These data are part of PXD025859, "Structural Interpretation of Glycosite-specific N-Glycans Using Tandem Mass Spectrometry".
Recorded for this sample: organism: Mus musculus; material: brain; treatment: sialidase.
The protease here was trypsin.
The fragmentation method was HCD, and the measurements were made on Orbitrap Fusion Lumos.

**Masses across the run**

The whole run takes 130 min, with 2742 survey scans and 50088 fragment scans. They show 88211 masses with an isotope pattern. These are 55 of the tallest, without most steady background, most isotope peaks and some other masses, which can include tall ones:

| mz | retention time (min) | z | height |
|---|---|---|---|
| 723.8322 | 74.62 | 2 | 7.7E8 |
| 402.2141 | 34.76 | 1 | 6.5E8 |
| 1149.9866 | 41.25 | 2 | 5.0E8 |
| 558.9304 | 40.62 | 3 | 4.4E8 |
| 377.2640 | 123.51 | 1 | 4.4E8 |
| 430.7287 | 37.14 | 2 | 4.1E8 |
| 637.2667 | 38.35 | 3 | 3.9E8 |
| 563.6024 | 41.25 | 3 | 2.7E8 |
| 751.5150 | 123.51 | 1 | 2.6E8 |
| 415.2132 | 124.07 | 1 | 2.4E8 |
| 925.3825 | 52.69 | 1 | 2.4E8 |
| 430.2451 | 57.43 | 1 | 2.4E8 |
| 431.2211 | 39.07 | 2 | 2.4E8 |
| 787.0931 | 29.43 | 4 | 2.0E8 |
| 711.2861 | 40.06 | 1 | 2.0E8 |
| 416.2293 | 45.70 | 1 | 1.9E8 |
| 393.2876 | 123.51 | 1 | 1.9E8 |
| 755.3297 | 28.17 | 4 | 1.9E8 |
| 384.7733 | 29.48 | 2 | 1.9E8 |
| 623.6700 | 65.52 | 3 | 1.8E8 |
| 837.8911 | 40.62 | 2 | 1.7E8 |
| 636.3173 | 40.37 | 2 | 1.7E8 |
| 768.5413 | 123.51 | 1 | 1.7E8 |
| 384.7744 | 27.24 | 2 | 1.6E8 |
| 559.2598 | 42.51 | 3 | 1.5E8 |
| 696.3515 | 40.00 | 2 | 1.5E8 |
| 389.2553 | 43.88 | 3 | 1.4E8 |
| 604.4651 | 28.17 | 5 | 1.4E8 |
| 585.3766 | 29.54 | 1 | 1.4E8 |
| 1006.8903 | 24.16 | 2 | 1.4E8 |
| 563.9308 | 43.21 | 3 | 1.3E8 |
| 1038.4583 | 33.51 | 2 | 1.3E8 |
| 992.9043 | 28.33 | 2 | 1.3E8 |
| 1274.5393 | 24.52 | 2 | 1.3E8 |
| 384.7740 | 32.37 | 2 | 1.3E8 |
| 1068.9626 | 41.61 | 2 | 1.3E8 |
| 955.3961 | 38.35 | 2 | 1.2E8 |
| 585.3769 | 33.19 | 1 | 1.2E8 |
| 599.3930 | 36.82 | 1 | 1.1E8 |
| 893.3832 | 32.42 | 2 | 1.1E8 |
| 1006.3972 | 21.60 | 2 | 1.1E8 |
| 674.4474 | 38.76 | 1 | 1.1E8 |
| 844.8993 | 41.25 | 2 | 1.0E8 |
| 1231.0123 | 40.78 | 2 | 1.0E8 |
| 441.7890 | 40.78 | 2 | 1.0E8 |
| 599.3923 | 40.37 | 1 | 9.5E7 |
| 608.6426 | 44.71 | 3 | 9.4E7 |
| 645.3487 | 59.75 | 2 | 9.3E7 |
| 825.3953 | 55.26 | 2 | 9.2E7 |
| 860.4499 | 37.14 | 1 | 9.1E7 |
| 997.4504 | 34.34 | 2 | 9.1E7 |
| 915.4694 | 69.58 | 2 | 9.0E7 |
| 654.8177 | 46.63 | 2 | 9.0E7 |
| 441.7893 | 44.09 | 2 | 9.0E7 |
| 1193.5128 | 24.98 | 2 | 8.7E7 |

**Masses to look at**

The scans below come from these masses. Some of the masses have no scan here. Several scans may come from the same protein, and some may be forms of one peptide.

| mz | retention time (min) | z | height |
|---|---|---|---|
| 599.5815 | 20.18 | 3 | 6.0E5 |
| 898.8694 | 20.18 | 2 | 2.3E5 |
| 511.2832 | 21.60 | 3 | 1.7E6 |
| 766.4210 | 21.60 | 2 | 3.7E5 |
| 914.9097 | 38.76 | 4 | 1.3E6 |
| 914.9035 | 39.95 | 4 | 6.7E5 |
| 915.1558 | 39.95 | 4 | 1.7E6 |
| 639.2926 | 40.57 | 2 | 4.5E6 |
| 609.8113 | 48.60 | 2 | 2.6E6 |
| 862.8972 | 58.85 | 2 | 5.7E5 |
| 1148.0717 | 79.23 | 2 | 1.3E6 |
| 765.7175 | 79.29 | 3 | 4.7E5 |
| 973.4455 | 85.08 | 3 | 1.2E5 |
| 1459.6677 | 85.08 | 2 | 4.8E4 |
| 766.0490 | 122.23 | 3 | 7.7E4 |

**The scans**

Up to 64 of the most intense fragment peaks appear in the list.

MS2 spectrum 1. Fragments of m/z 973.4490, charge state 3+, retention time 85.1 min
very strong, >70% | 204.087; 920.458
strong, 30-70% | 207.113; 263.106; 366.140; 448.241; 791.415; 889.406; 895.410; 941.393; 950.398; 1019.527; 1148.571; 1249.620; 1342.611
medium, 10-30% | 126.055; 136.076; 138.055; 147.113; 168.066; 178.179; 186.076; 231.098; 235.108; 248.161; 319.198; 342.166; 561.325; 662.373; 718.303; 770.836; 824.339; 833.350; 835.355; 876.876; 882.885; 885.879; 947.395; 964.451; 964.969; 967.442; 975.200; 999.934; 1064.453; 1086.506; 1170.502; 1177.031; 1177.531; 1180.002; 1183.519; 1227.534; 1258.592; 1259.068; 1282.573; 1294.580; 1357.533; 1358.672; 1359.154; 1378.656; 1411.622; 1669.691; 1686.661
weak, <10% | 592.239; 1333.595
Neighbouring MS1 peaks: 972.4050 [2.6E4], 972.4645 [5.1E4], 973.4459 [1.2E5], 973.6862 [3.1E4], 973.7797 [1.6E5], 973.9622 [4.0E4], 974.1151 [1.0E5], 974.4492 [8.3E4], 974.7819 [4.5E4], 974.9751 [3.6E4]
Possible peptides: {"SFPAYYTSHVQ(deam)EEQ(deam)TEVEETIEATK": "highly likely"}
Annotated peaks: 136.08 -> imm Y, 147.11 -> y1, 207.11 -> a2, 231.10 -> internal Q(deam)T, 235.11 -> b2, 248.16 -> y2, 319.20 -> y3, 448.24 -> y4, 561.33 -> y5, 662.37 -> y6, 770.84 -> b13²⁺, 791.42 -> y7, 835.36 -> b14²⁺, 876.88 -> b15-H2O²⁺, 885.88 -> b15²⁺, 895.41 -> y23³⁺, 920.46 -> y8, 941.39 -> b16-H2O²⁺, 950.40 -> b16²⁺, 967.44 -> precursor-H2O³⁺, 999.93 -> b17²⁺, 1019.53 -> y9, 1064.45 -> b18²⁺, 1086.51 -> y19-H2O²⁺, 1148.57 -> y10, 1170.50 -> b20-H2O²⁺, 1177.03 -> y20²⁺, 1177.53 -> y20²⁺ M+1, 1227.53 -> b21-NH3²⁺, 1249.62 -> y11, 1282.57 -> b11, 1333.60 -> y23-H2O²⁺, 1342.61 -> y23²⁺, 1378.66 -> y12, 1411.62 -> b12, 1669.69 -> b14

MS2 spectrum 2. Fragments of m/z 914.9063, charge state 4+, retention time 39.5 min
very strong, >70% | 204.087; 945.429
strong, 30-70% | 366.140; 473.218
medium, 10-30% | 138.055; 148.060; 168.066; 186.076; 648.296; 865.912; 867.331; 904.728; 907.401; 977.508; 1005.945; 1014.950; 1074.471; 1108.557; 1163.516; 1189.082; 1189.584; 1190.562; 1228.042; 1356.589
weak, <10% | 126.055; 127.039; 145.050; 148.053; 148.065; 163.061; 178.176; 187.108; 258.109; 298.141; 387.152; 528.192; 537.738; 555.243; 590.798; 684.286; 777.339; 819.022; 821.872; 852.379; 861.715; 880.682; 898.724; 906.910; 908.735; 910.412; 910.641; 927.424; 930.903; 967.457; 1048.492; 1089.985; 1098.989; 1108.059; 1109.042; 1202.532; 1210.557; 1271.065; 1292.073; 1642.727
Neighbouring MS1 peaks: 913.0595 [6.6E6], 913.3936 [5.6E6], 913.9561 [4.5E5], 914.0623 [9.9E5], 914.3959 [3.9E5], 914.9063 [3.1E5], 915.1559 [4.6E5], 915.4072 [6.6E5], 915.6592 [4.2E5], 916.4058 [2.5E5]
Possible peptides: {"EQEAEKVDEEEGEKTEPAPAEEQEPAEGTDQ(deam)AR": "highly likely"}
Annotated peaks: 258.11 -> b2, 298.14 -> internal EPA, 387.15 -> b3, 473.22 -> y9²⁺, 537.74 -> y10²⁺, 555.24 -> internal PAEEQ, 648.30 -> y6, 684.29 -> internal PAEEQE, 777.34 -> y7, 819.02 -> b22³⁺, 861.72 -> b23³⁺, 904.73 -> b24³⁺, 910.64 -> precursor-NH3⁴⁺, 927.42 -> y9-H2O, 930.90 -> b16²⁺, 945.43 -> y9, 1005.95 -> b18-H2O²⁺, 1014.95 -> b18²⁺, 1074.47 -> y10, 1089.99 -> b20-H2O²⁺, 1098.99 -> b20²⁺, 1163.52 -> b21²⁺, 1202.53 -> y11, 1228.04 -> b22²⁺, 1292.07 -> b23²⁺, 1356.59 -> b24²⁺

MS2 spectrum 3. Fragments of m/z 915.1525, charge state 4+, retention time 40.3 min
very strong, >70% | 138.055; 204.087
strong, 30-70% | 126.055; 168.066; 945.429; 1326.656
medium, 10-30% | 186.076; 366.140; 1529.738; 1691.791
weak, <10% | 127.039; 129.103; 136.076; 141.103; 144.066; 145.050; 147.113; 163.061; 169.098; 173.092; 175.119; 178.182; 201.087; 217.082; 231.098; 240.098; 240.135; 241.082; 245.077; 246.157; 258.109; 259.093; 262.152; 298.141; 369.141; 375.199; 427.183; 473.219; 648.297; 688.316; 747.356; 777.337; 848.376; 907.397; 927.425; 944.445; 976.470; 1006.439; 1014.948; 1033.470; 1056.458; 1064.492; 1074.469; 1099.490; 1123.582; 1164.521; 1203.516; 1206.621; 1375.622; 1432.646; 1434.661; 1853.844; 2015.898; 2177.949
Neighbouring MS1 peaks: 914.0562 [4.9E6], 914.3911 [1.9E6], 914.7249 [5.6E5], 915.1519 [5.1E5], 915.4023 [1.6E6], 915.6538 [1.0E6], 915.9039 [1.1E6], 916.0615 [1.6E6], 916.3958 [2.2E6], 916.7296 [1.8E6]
Compared with scan 2, the neutral mass is about 0.98 Da heavier. Shared peaks include scan 2's b2, b18²⁺, y6, y7, y9, y9²⁺ and y10. Moved by the same mass: that scan's y11 to 1203.52.
Possible peptides: {"EQEAEKVDEEEGEKTEPAPAEEQ(deam)EPAEGTDQ(deam)AR": "more likely than not", "EQEAEKVDEEEGEKTEPAPAEEQEPAEGTDQ(deam)AR selected as M+1": "less likely"}
Annotated peaks (first sequence): 175.12 -> y1, 240.10 -> b2-H2O, 241.08 -> b2-NH3, 246.16 -> y2, 258.11 -> b2, 369.14 -> b3-H2O, 375.20 -> y3, 473.22 -> y9²⁺, 648.30 -> y6, 777.34 -> y7, 848.38 -> y8, 927.43 -> y9-H2O, 945.43 -> y9, 1006.44 -> b18-NH3²⁺, 1014.95 -> b18²⁺, 1056.46 -> y10-H2O, 1074.47 -> y10, 1203.52 -> y11

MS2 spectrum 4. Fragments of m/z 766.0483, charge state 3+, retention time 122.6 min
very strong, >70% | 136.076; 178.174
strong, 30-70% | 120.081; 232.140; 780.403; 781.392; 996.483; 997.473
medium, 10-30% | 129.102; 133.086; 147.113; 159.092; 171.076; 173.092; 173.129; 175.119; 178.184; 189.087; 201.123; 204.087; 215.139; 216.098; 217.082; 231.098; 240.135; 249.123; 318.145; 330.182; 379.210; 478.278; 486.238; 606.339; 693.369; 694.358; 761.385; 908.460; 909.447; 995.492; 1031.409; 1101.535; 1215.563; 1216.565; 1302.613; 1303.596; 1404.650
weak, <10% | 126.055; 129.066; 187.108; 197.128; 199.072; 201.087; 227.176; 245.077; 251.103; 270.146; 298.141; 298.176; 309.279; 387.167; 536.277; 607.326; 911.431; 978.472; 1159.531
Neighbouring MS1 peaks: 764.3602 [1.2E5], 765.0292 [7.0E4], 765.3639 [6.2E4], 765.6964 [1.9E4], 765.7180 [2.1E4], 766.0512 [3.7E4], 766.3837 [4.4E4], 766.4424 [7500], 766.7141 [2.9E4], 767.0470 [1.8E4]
Possible peptides: {"LSFTSVGSITSGYSQ(deam)SSQVFGR": "highly likely", "LSFTSVGSITSGYSQSSQ(deam)VFGR": "less likely"}
Same sequence; the site is what is uncertain.
Annotated peaks (first sequence): 120.08 -> imm F, 136.08 -> imm Y, 171.08 -> internal TS-H2O, 173.13 -> a2, 175.12 -> y1, 187.11 -> internal SV, 189.09 -> internal TS, 197.13 -> internal IT-H2O, 199.07 -> internal SQ(deam)-H2O, 201.12 -> b2, 215.14 -> internal IT, 216.10 -> internal SQ, 217.08 -> internal SQ(deam), 232.14 -> y2, 249.12 -> internal FT, 251.10 -> internal YS, 330.18 -> b3-H2O, 379.21 -> y3, 478.28 -> y4, 536.28 -> b5, 606.34 -> y5, 693.37 -> y6, 761.39 -> b8-H2O, 780.40 -> y7, 909.45 -> y8, 978.47 -> y9-H2O, 996.48 -> y9, 1159.53 -> y10, 1216.57 -> y11, 1303.60 -> y12, 1404.65 -> y13

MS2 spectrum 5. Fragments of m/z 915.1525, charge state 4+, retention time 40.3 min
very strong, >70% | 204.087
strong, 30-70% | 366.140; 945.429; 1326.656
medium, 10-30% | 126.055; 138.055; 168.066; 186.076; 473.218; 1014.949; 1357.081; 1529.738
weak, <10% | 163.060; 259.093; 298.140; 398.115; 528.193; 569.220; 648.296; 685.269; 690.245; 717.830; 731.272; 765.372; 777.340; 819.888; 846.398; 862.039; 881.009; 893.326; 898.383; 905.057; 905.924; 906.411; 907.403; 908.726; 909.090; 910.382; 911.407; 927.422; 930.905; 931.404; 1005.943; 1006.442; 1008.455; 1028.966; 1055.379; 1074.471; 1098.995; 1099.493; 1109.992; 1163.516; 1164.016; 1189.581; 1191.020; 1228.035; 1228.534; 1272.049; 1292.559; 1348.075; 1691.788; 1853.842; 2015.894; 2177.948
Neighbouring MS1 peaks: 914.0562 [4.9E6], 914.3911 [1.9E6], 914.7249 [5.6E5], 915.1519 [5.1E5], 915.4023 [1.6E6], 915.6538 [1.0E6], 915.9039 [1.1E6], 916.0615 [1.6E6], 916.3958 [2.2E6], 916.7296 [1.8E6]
Against scan 2, this peptide measures about 0.98 Da heavier. The peaks in common include that scan's b20²⁺, b21²⁺, b22²⁺, y6, y7, y9, y9²⁺ and y10. Moved by the same mass, divided by the ion's charge: scan 2's b23²⁺ to 1292.56, b23³⁺ to 862.04, b24²⁺ to 1357.08, b24³⁺ to 905.06.
Possible peptides: {"EQEAEKVDEEEGEKTEPAPAEEQ(deam)EPAEGTDQ(deam)AR": "more likely than not"}
Annotated peaks: 298.14 -> internal EPA, 473.22 -> y9²⁺, 569.22 -> b5-H2O, 648.30 -> y6, 685.27 -> internal PAEEQ(deam)E, 777.34 -> y7, 862.04 -> b23³⁺, 905.06 -> b24³⁺, 911.41 -> b8-H2O, 927.42 -> y9-H2O, 930.91 -> b16²⁺, 931.40 -> b16²⁺ M+1, 945.43 -> y9, 1005.94 -> b18-H2O²⁺, 1006.44 -> b18-NH3²⁺, 1014.95 -> b18²⁺, 1074.47 -> y10, 1099.00 -> b20²⁺, 1099.49 -> b20²⁺ M+1, 1163.52 -> b21²⁺, 1164.02 -> b21²⁺ M+1, 1228.04 -> b22²⁺, 1228.53 -> b22²⁺ M+1, 1292.56 -> b23²⁺, 1348.08 -> b24-H2O²⁺, 1357.08 -> b24²⁺

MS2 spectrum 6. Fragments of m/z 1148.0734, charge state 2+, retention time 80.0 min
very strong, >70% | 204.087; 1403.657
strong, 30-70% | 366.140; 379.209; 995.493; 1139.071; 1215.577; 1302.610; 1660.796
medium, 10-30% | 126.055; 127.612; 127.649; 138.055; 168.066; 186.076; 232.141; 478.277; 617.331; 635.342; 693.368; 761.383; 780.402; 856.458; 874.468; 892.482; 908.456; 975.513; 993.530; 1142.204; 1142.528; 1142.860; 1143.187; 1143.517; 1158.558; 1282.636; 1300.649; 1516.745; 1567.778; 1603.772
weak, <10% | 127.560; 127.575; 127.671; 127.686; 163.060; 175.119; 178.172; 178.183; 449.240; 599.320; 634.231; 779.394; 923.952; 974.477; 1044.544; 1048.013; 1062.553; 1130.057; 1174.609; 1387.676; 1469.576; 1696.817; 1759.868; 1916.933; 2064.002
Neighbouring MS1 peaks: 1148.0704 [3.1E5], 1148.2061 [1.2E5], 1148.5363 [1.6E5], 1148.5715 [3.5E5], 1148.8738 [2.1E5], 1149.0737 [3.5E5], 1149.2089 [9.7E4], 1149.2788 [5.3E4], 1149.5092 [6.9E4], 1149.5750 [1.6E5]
Compared with scan 4, this peptide measures about 0.99 Da lighter. The peaks in common include scan 4's y1, y2, y3, y4, y6 and y7. Moved by the same mass: scan 4's y8 to 908.46, y9 to 995.49, y10 to 1158.56, y11 to 1215.58, y12 to 1302.61.
Possible peptides: {"LSFTSVGSITSGYSQSSQVFGR": "almost certain"}
Annotated peaks: 175.12 -> y1, 232.14 -> y2, 379.21 -> y3, 449.24 -> b4, 478.28 -> y4, 617.33 -> b6-H2O, 635.34 -> b6, 693.37 -> y6, 761.38 -> b8-H2O, 779.39 -> b8, 780.40 -> y7, 874.47 -> b9-H2O, 892.48 -> b9, 908.46 -> y8, 923.95 -> y18²⁺, 974.48 -> y19²⁺, 975.51 -> b10-H2O, 993.53 -> b10, 995.49 -> y9, 1048.01 -> y20²⁺, 1062.55 -> b11-H2O, 1139.07 -> precursor-H2O²⁺, 1158.56 -> y10, 1215.58 -> y11, 1282.64 -> b13-H2O, 1300.65 -> b13, 1302.61 -> y12, 1387.68 -> b14, 1403.66 -> y13, 1516.75 -> y14, 1603.77 -> y15, 1660.80 -> y16, 1759.87 -> y17, 1916.93 -> b19, 2064.00 -> b20

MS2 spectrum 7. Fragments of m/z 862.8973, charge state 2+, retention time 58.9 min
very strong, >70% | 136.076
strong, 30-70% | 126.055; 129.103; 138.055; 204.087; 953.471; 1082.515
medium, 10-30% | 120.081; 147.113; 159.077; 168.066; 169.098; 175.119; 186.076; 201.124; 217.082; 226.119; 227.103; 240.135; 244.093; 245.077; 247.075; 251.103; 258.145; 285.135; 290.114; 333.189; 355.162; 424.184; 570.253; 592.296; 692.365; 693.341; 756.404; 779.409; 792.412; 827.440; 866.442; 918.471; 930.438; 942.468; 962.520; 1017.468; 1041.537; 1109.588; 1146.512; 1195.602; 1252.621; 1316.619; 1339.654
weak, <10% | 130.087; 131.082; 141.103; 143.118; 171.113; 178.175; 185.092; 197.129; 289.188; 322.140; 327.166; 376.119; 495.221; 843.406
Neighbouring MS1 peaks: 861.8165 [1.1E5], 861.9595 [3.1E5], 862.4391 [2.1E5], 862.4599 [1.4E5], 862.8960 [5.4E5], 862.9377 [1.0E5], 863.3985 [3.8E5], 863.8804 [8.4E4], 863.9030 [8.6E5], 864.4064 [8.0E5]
Possible peptides: {"SAYSGLQ(deam)SSSYLM(ox)SAR": "almost certain"}
Annotated peaks: 131.08 -> a2, 136.08 -> imm Y, 159.08 -> b2, 175.12 -> y1, 240.14 -> internal SGL-H2O, 258.15 -> internal SGL, 322.14 -> b3, 333.19 -> y3, 779.41 -> y7-CH4SO, 843.41 -> y7, 866.44 -> y8-CH4SO, 930.44 -> y8, 953.47 -> y9-CH4SO, 1017.47 -> y9, 1082.52 -> y10-CH4SO, 1146.51 -> y10, 1195.60 -> y11-CH4SO, 1252.62 -> y12-CH4SO, 1316.62 -> y12, 1339.65 -> y13-CH4SO

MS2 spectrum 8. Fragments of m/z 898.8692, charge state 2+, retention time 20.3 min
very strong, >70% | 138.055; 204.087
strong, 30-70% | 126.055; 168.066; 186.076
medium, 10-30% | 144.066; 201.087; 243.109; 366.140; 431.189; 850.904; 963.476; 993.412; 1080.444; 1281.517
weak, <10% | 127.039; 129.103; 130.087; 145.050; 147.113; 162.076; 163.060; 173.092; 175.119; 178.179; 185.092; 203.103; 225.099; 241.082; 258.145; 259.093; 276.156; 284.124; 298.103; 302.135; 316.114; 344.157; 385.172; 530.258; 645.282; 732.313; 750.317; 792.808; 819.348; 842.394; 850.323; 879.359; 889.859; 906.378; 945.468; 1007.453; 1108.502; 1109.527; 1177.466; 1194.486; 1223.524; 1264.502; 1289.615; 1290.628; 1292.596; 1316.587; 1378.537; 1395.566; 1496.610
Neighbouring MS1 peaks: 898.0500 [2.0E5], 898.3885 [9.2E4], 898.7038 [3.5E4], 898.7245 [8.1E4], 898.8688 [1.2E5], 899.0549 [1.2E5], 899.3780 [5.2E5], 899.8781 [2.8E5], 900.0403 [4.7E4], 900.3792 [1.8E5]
Possible peptides: {"EGEEEDTKESEEEEK": "highly likely"}
Annotated peaks: 129.10 -> y1-H2O, 130.09 -> y1-NH3, 147.11 -> y1, 258.15 -> y2-H2O, 276.16 -> y2, 298.10 -> b3-H2O, 316.11 -> b3, 750.32 -> y6, 879.36 -> y7, 889.86 -> precursor-H2O²⁺, 1007.45 -> y8, 1108.50 -> y9, 1223.52 -> y10

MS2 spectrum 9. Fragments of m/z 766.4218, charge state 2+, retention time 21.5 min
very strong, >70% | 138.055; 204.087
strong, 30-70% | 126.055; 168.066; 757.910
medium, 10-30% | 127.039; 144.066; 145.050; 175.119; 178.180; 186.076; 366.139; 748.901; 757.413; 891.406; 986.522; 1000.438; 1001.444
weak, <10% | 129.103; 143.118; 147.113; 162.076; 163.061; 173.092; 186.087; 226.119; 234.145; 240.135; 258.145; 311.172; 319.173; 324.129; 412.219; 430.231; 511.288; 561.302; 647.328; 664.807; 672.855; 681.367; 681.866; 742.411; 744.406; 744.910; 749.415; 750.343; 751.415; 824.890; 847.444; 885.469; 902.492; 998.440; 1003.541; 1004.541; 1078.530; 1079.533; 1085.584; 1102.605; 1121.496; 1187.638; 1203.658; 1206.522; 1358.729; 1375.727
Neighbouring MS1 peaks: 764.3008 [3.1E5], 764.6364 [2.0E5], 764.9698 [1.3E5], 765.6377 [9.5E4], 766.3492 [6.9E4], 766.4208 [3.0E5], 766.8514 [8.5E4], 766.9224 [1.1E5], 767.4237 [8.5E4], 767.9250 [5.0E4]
Possible peptides: {"GLSATVTGGQKGRGSR": "almost certain"}
Annotated peaks: 143.12 -> a2, 175.12 -> y1, 240.14 -> b3-H2O, 258.15 -> b3, 311.17 -> b4-H2O, 319.17 -> y3, 412.22 -> b5-H2O, 430.23 -> b5, 511.29 -> b6-H2O, 672.86 -> y14-NH3²⁺, 681.37 -> y14²⁺, 681.87 -> y14²⁺ M+1, 757.41 -> precursor-H2O²⁺, 757.91 -> precursor-NH3²⁺, 885.47 -> y9-NH3, 902.49 -> y9, 986.52 -> y10-NH3, 1003.54 -> y10, 1004.54 -> y10 M+1, 1085.58 -> y11-NH3, 1102.61 -> y11, 1203.66 -> y12

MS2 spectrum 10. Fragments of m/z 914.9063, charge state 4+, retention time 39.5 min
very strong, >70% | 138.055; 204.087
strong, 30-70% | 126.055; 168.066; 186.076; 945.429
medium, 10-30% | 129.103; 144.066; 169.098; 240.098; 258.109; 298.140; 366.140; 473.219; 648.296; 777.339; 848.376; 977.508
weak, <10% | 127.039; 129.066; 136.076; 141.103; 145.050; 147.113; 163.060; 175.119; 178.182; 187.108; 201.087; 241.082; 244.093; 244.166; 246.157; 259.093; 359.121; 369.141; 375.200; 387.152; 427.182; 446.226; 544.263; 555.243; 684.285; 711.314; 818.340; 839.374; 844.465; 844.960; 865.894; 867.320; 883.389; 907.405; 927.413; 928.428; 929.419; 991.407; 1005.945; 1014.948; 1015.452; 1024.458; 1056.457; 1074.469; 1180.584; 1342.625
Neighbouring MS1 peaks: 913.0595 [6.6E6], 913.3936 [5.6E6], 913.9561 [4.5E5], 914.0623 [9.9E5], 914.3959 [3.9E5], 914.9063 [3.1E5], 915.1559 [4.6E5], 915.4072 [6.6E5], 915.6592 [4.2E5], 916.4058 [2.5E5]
Same precursor as scan 2 and at about the same time. Recurring here: scan 2's b2, b3, b18²⁺, y6, y7, y9, y9²⁺ and y10.
Possible peptides: {"EQEAEKVDEEEGEKTEPAPAEEQEPAEGTDQ(deam)AR": "highly likely"}
Annotated peaks: 175.12 -> y1, 240.10 -> b2-H2O, 241.08 -> b2-NH3, 246.16 -> y2, 258.11 -> b2, 298.14 -> internal EPA, 369.14 -> b3-H2O, 375.20 -> y3, 387.15 -> b3, 427.18 -> internal PAEE, 473.22 -> y9²⁺, 555.24 -> internal PAEEQ, 648.30 -> y6, 684.29 -> internal PAEEQE, 777.34 -> y7, 848.38 -> y8, 927.41 -> y9-H2O, 929.42 -> b8, 945.43 -> y9, 1005.95 -> b18-H2O²⁺, 1014.95 -> b18²⁺, 1015.45 -> b18²⁺ M+1, 1056.46 -> b29³⁺, 1074.47 -> y10

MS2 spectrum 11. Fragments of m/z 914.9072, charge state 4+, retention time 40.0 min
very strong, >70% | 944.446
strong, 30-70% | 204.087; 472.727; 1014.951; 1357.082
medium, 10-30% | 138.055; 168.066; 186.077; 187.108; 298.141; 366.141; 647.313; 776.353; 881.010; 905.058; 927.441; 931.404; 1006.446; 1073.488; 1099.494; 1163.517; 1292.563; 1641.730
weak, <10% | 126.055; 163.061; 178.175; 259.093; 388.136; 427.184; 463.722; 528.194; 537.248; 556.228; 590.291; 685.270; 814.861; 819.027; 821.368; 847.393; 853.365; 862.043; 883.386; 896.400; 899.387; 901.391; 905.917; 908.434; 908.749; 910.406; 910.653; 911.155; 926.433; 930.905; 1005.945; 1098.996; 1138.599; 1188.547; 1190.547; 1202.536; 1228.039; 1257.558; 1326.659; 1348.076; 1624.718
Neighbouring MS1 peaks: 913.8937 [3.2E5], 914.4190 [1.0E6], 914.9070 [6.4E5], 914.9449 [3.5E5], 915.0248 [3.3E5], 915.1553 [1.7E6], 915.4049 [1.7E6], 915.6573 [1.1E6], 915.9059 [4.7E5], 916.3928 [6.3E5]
Same precursor as scan 2 and at about the same time. A modification may sit on another residue here, which would move the fragments between the two sites. Recurring here: that scan's b16²⁺, b18²⁺, b20²⁺, b21²⁺, b22²⁺, b22³⁺ and y11.
Possible peptides: {"EQEAEKVDEEEGEKTEPAPAEEQ(deam)EPAEGTDQAR": "highly likely"}
Annotated peaks: 259.09 -> internal EE, 298.14 -> internal EPA, 388.14 -> internal EEE, 427.18 -> internal PAEE, 463.72 -> y9-H2O²⁺, 472.73 -> y9²⁺, 537.25 -> y10²⁺, 556.23 -> internal PAEEQ(deam), 590.29 -> y5, 647.31 -> y6, 685.27 -> internal PAEEQ(deam)E, 776.35 -> y7, 814.86 -> y15²⁺, 819.03 -> b22³⁺, 847.39 -> y8, 862.04 -> b23³⁺, 905.06 -> b24³⁺, 910.41 -> precursor-H2O⁴⁺, 910.65 -> precursor-NH3⁴⁺, 926.43 -> y9-H2O, 930.91 -> b16²⁺, 931.40 -> b16²⁺ M+1, 944.45 -> y9, 1005.95 -> b18-H2O²⁺, 1006.45 -> b18-NH3²⁺, 1014.95 -> b18²⁺, 1073.49 -> y10, 1099.00 -> b20²⁺, 1099.49 -> b20²⁺ M+1, 1163.52 -> b21²⁺, 1202.54 -> y11, 1228.04 -> b22²⁺, 1292.56 -> b23²⁺, 1348.08 -> b24-H2O²⁺, 1357.08 -> b24²⁺

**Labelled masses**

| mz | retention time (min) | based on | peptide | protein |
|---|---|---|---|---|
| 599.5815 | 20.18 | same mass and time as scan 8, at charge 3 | EGEEEDTKESEEEEK | Nefl |
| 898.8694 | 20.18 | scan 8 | EGEEEDTKESEEEEK | Nefl |
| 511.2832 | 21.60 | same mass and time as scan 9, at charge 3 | GLSATVTGGQKGRGSR | Plp1 |
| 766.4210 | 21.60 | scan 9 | GLSATVTGGQKGRGSR | Plp1 |
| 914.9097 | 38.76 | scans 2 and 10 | EQEAEKVDEEEGEKTEPAPAEEQEPAEGTDQ(deam)AR | Akap12 |
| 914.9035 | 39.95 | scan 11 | EQEAEKVDEEEGEKTEPAPAEEQ(deam)EPAEGTDQAR | Akap12 |
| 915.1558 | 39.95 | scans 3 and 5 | EQEAEKVDEEEGEKTEPAPAEEQ(deam)EPAEGTDQ(deam)AR (uncertain) | Akap12, if the peptide is right |
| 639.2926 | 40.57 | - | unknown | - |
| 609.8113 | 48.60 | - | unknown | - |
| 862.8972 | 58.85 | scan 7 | SAYSGLQ(deam)SSSYLM(ox)SAR | Nefl |
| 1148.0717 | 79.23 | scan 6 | LSFTSVGSITSGYSQSSQVFGR | Nefl |
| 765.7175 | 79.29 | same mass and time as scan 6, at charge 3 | LSFTSVGSITSGYSQSSQVFGR | Nefl |
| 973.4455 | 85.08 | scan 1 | SFPAYYTSHVQ(deam)EEQ(deam)TEVEETIEATK | Nefl |
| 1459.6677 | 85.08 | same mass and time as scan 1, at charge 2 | SFPAYYTSHVQ(deam)EEQ(deam)TEVEETIEATK | Nefl |
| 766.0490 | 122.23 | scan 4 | LSFTSVGSITSGYSQ(deam)SSQVFGR (site uncertain) | Nefl |

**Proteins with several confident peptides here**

- Scans 1, 4, 6, 7 and 8: 4 peptides of Neurofilament light polypeptide (Nefl, P08551). These scans cover residues 401-463 and 514-528 of its 543 residues.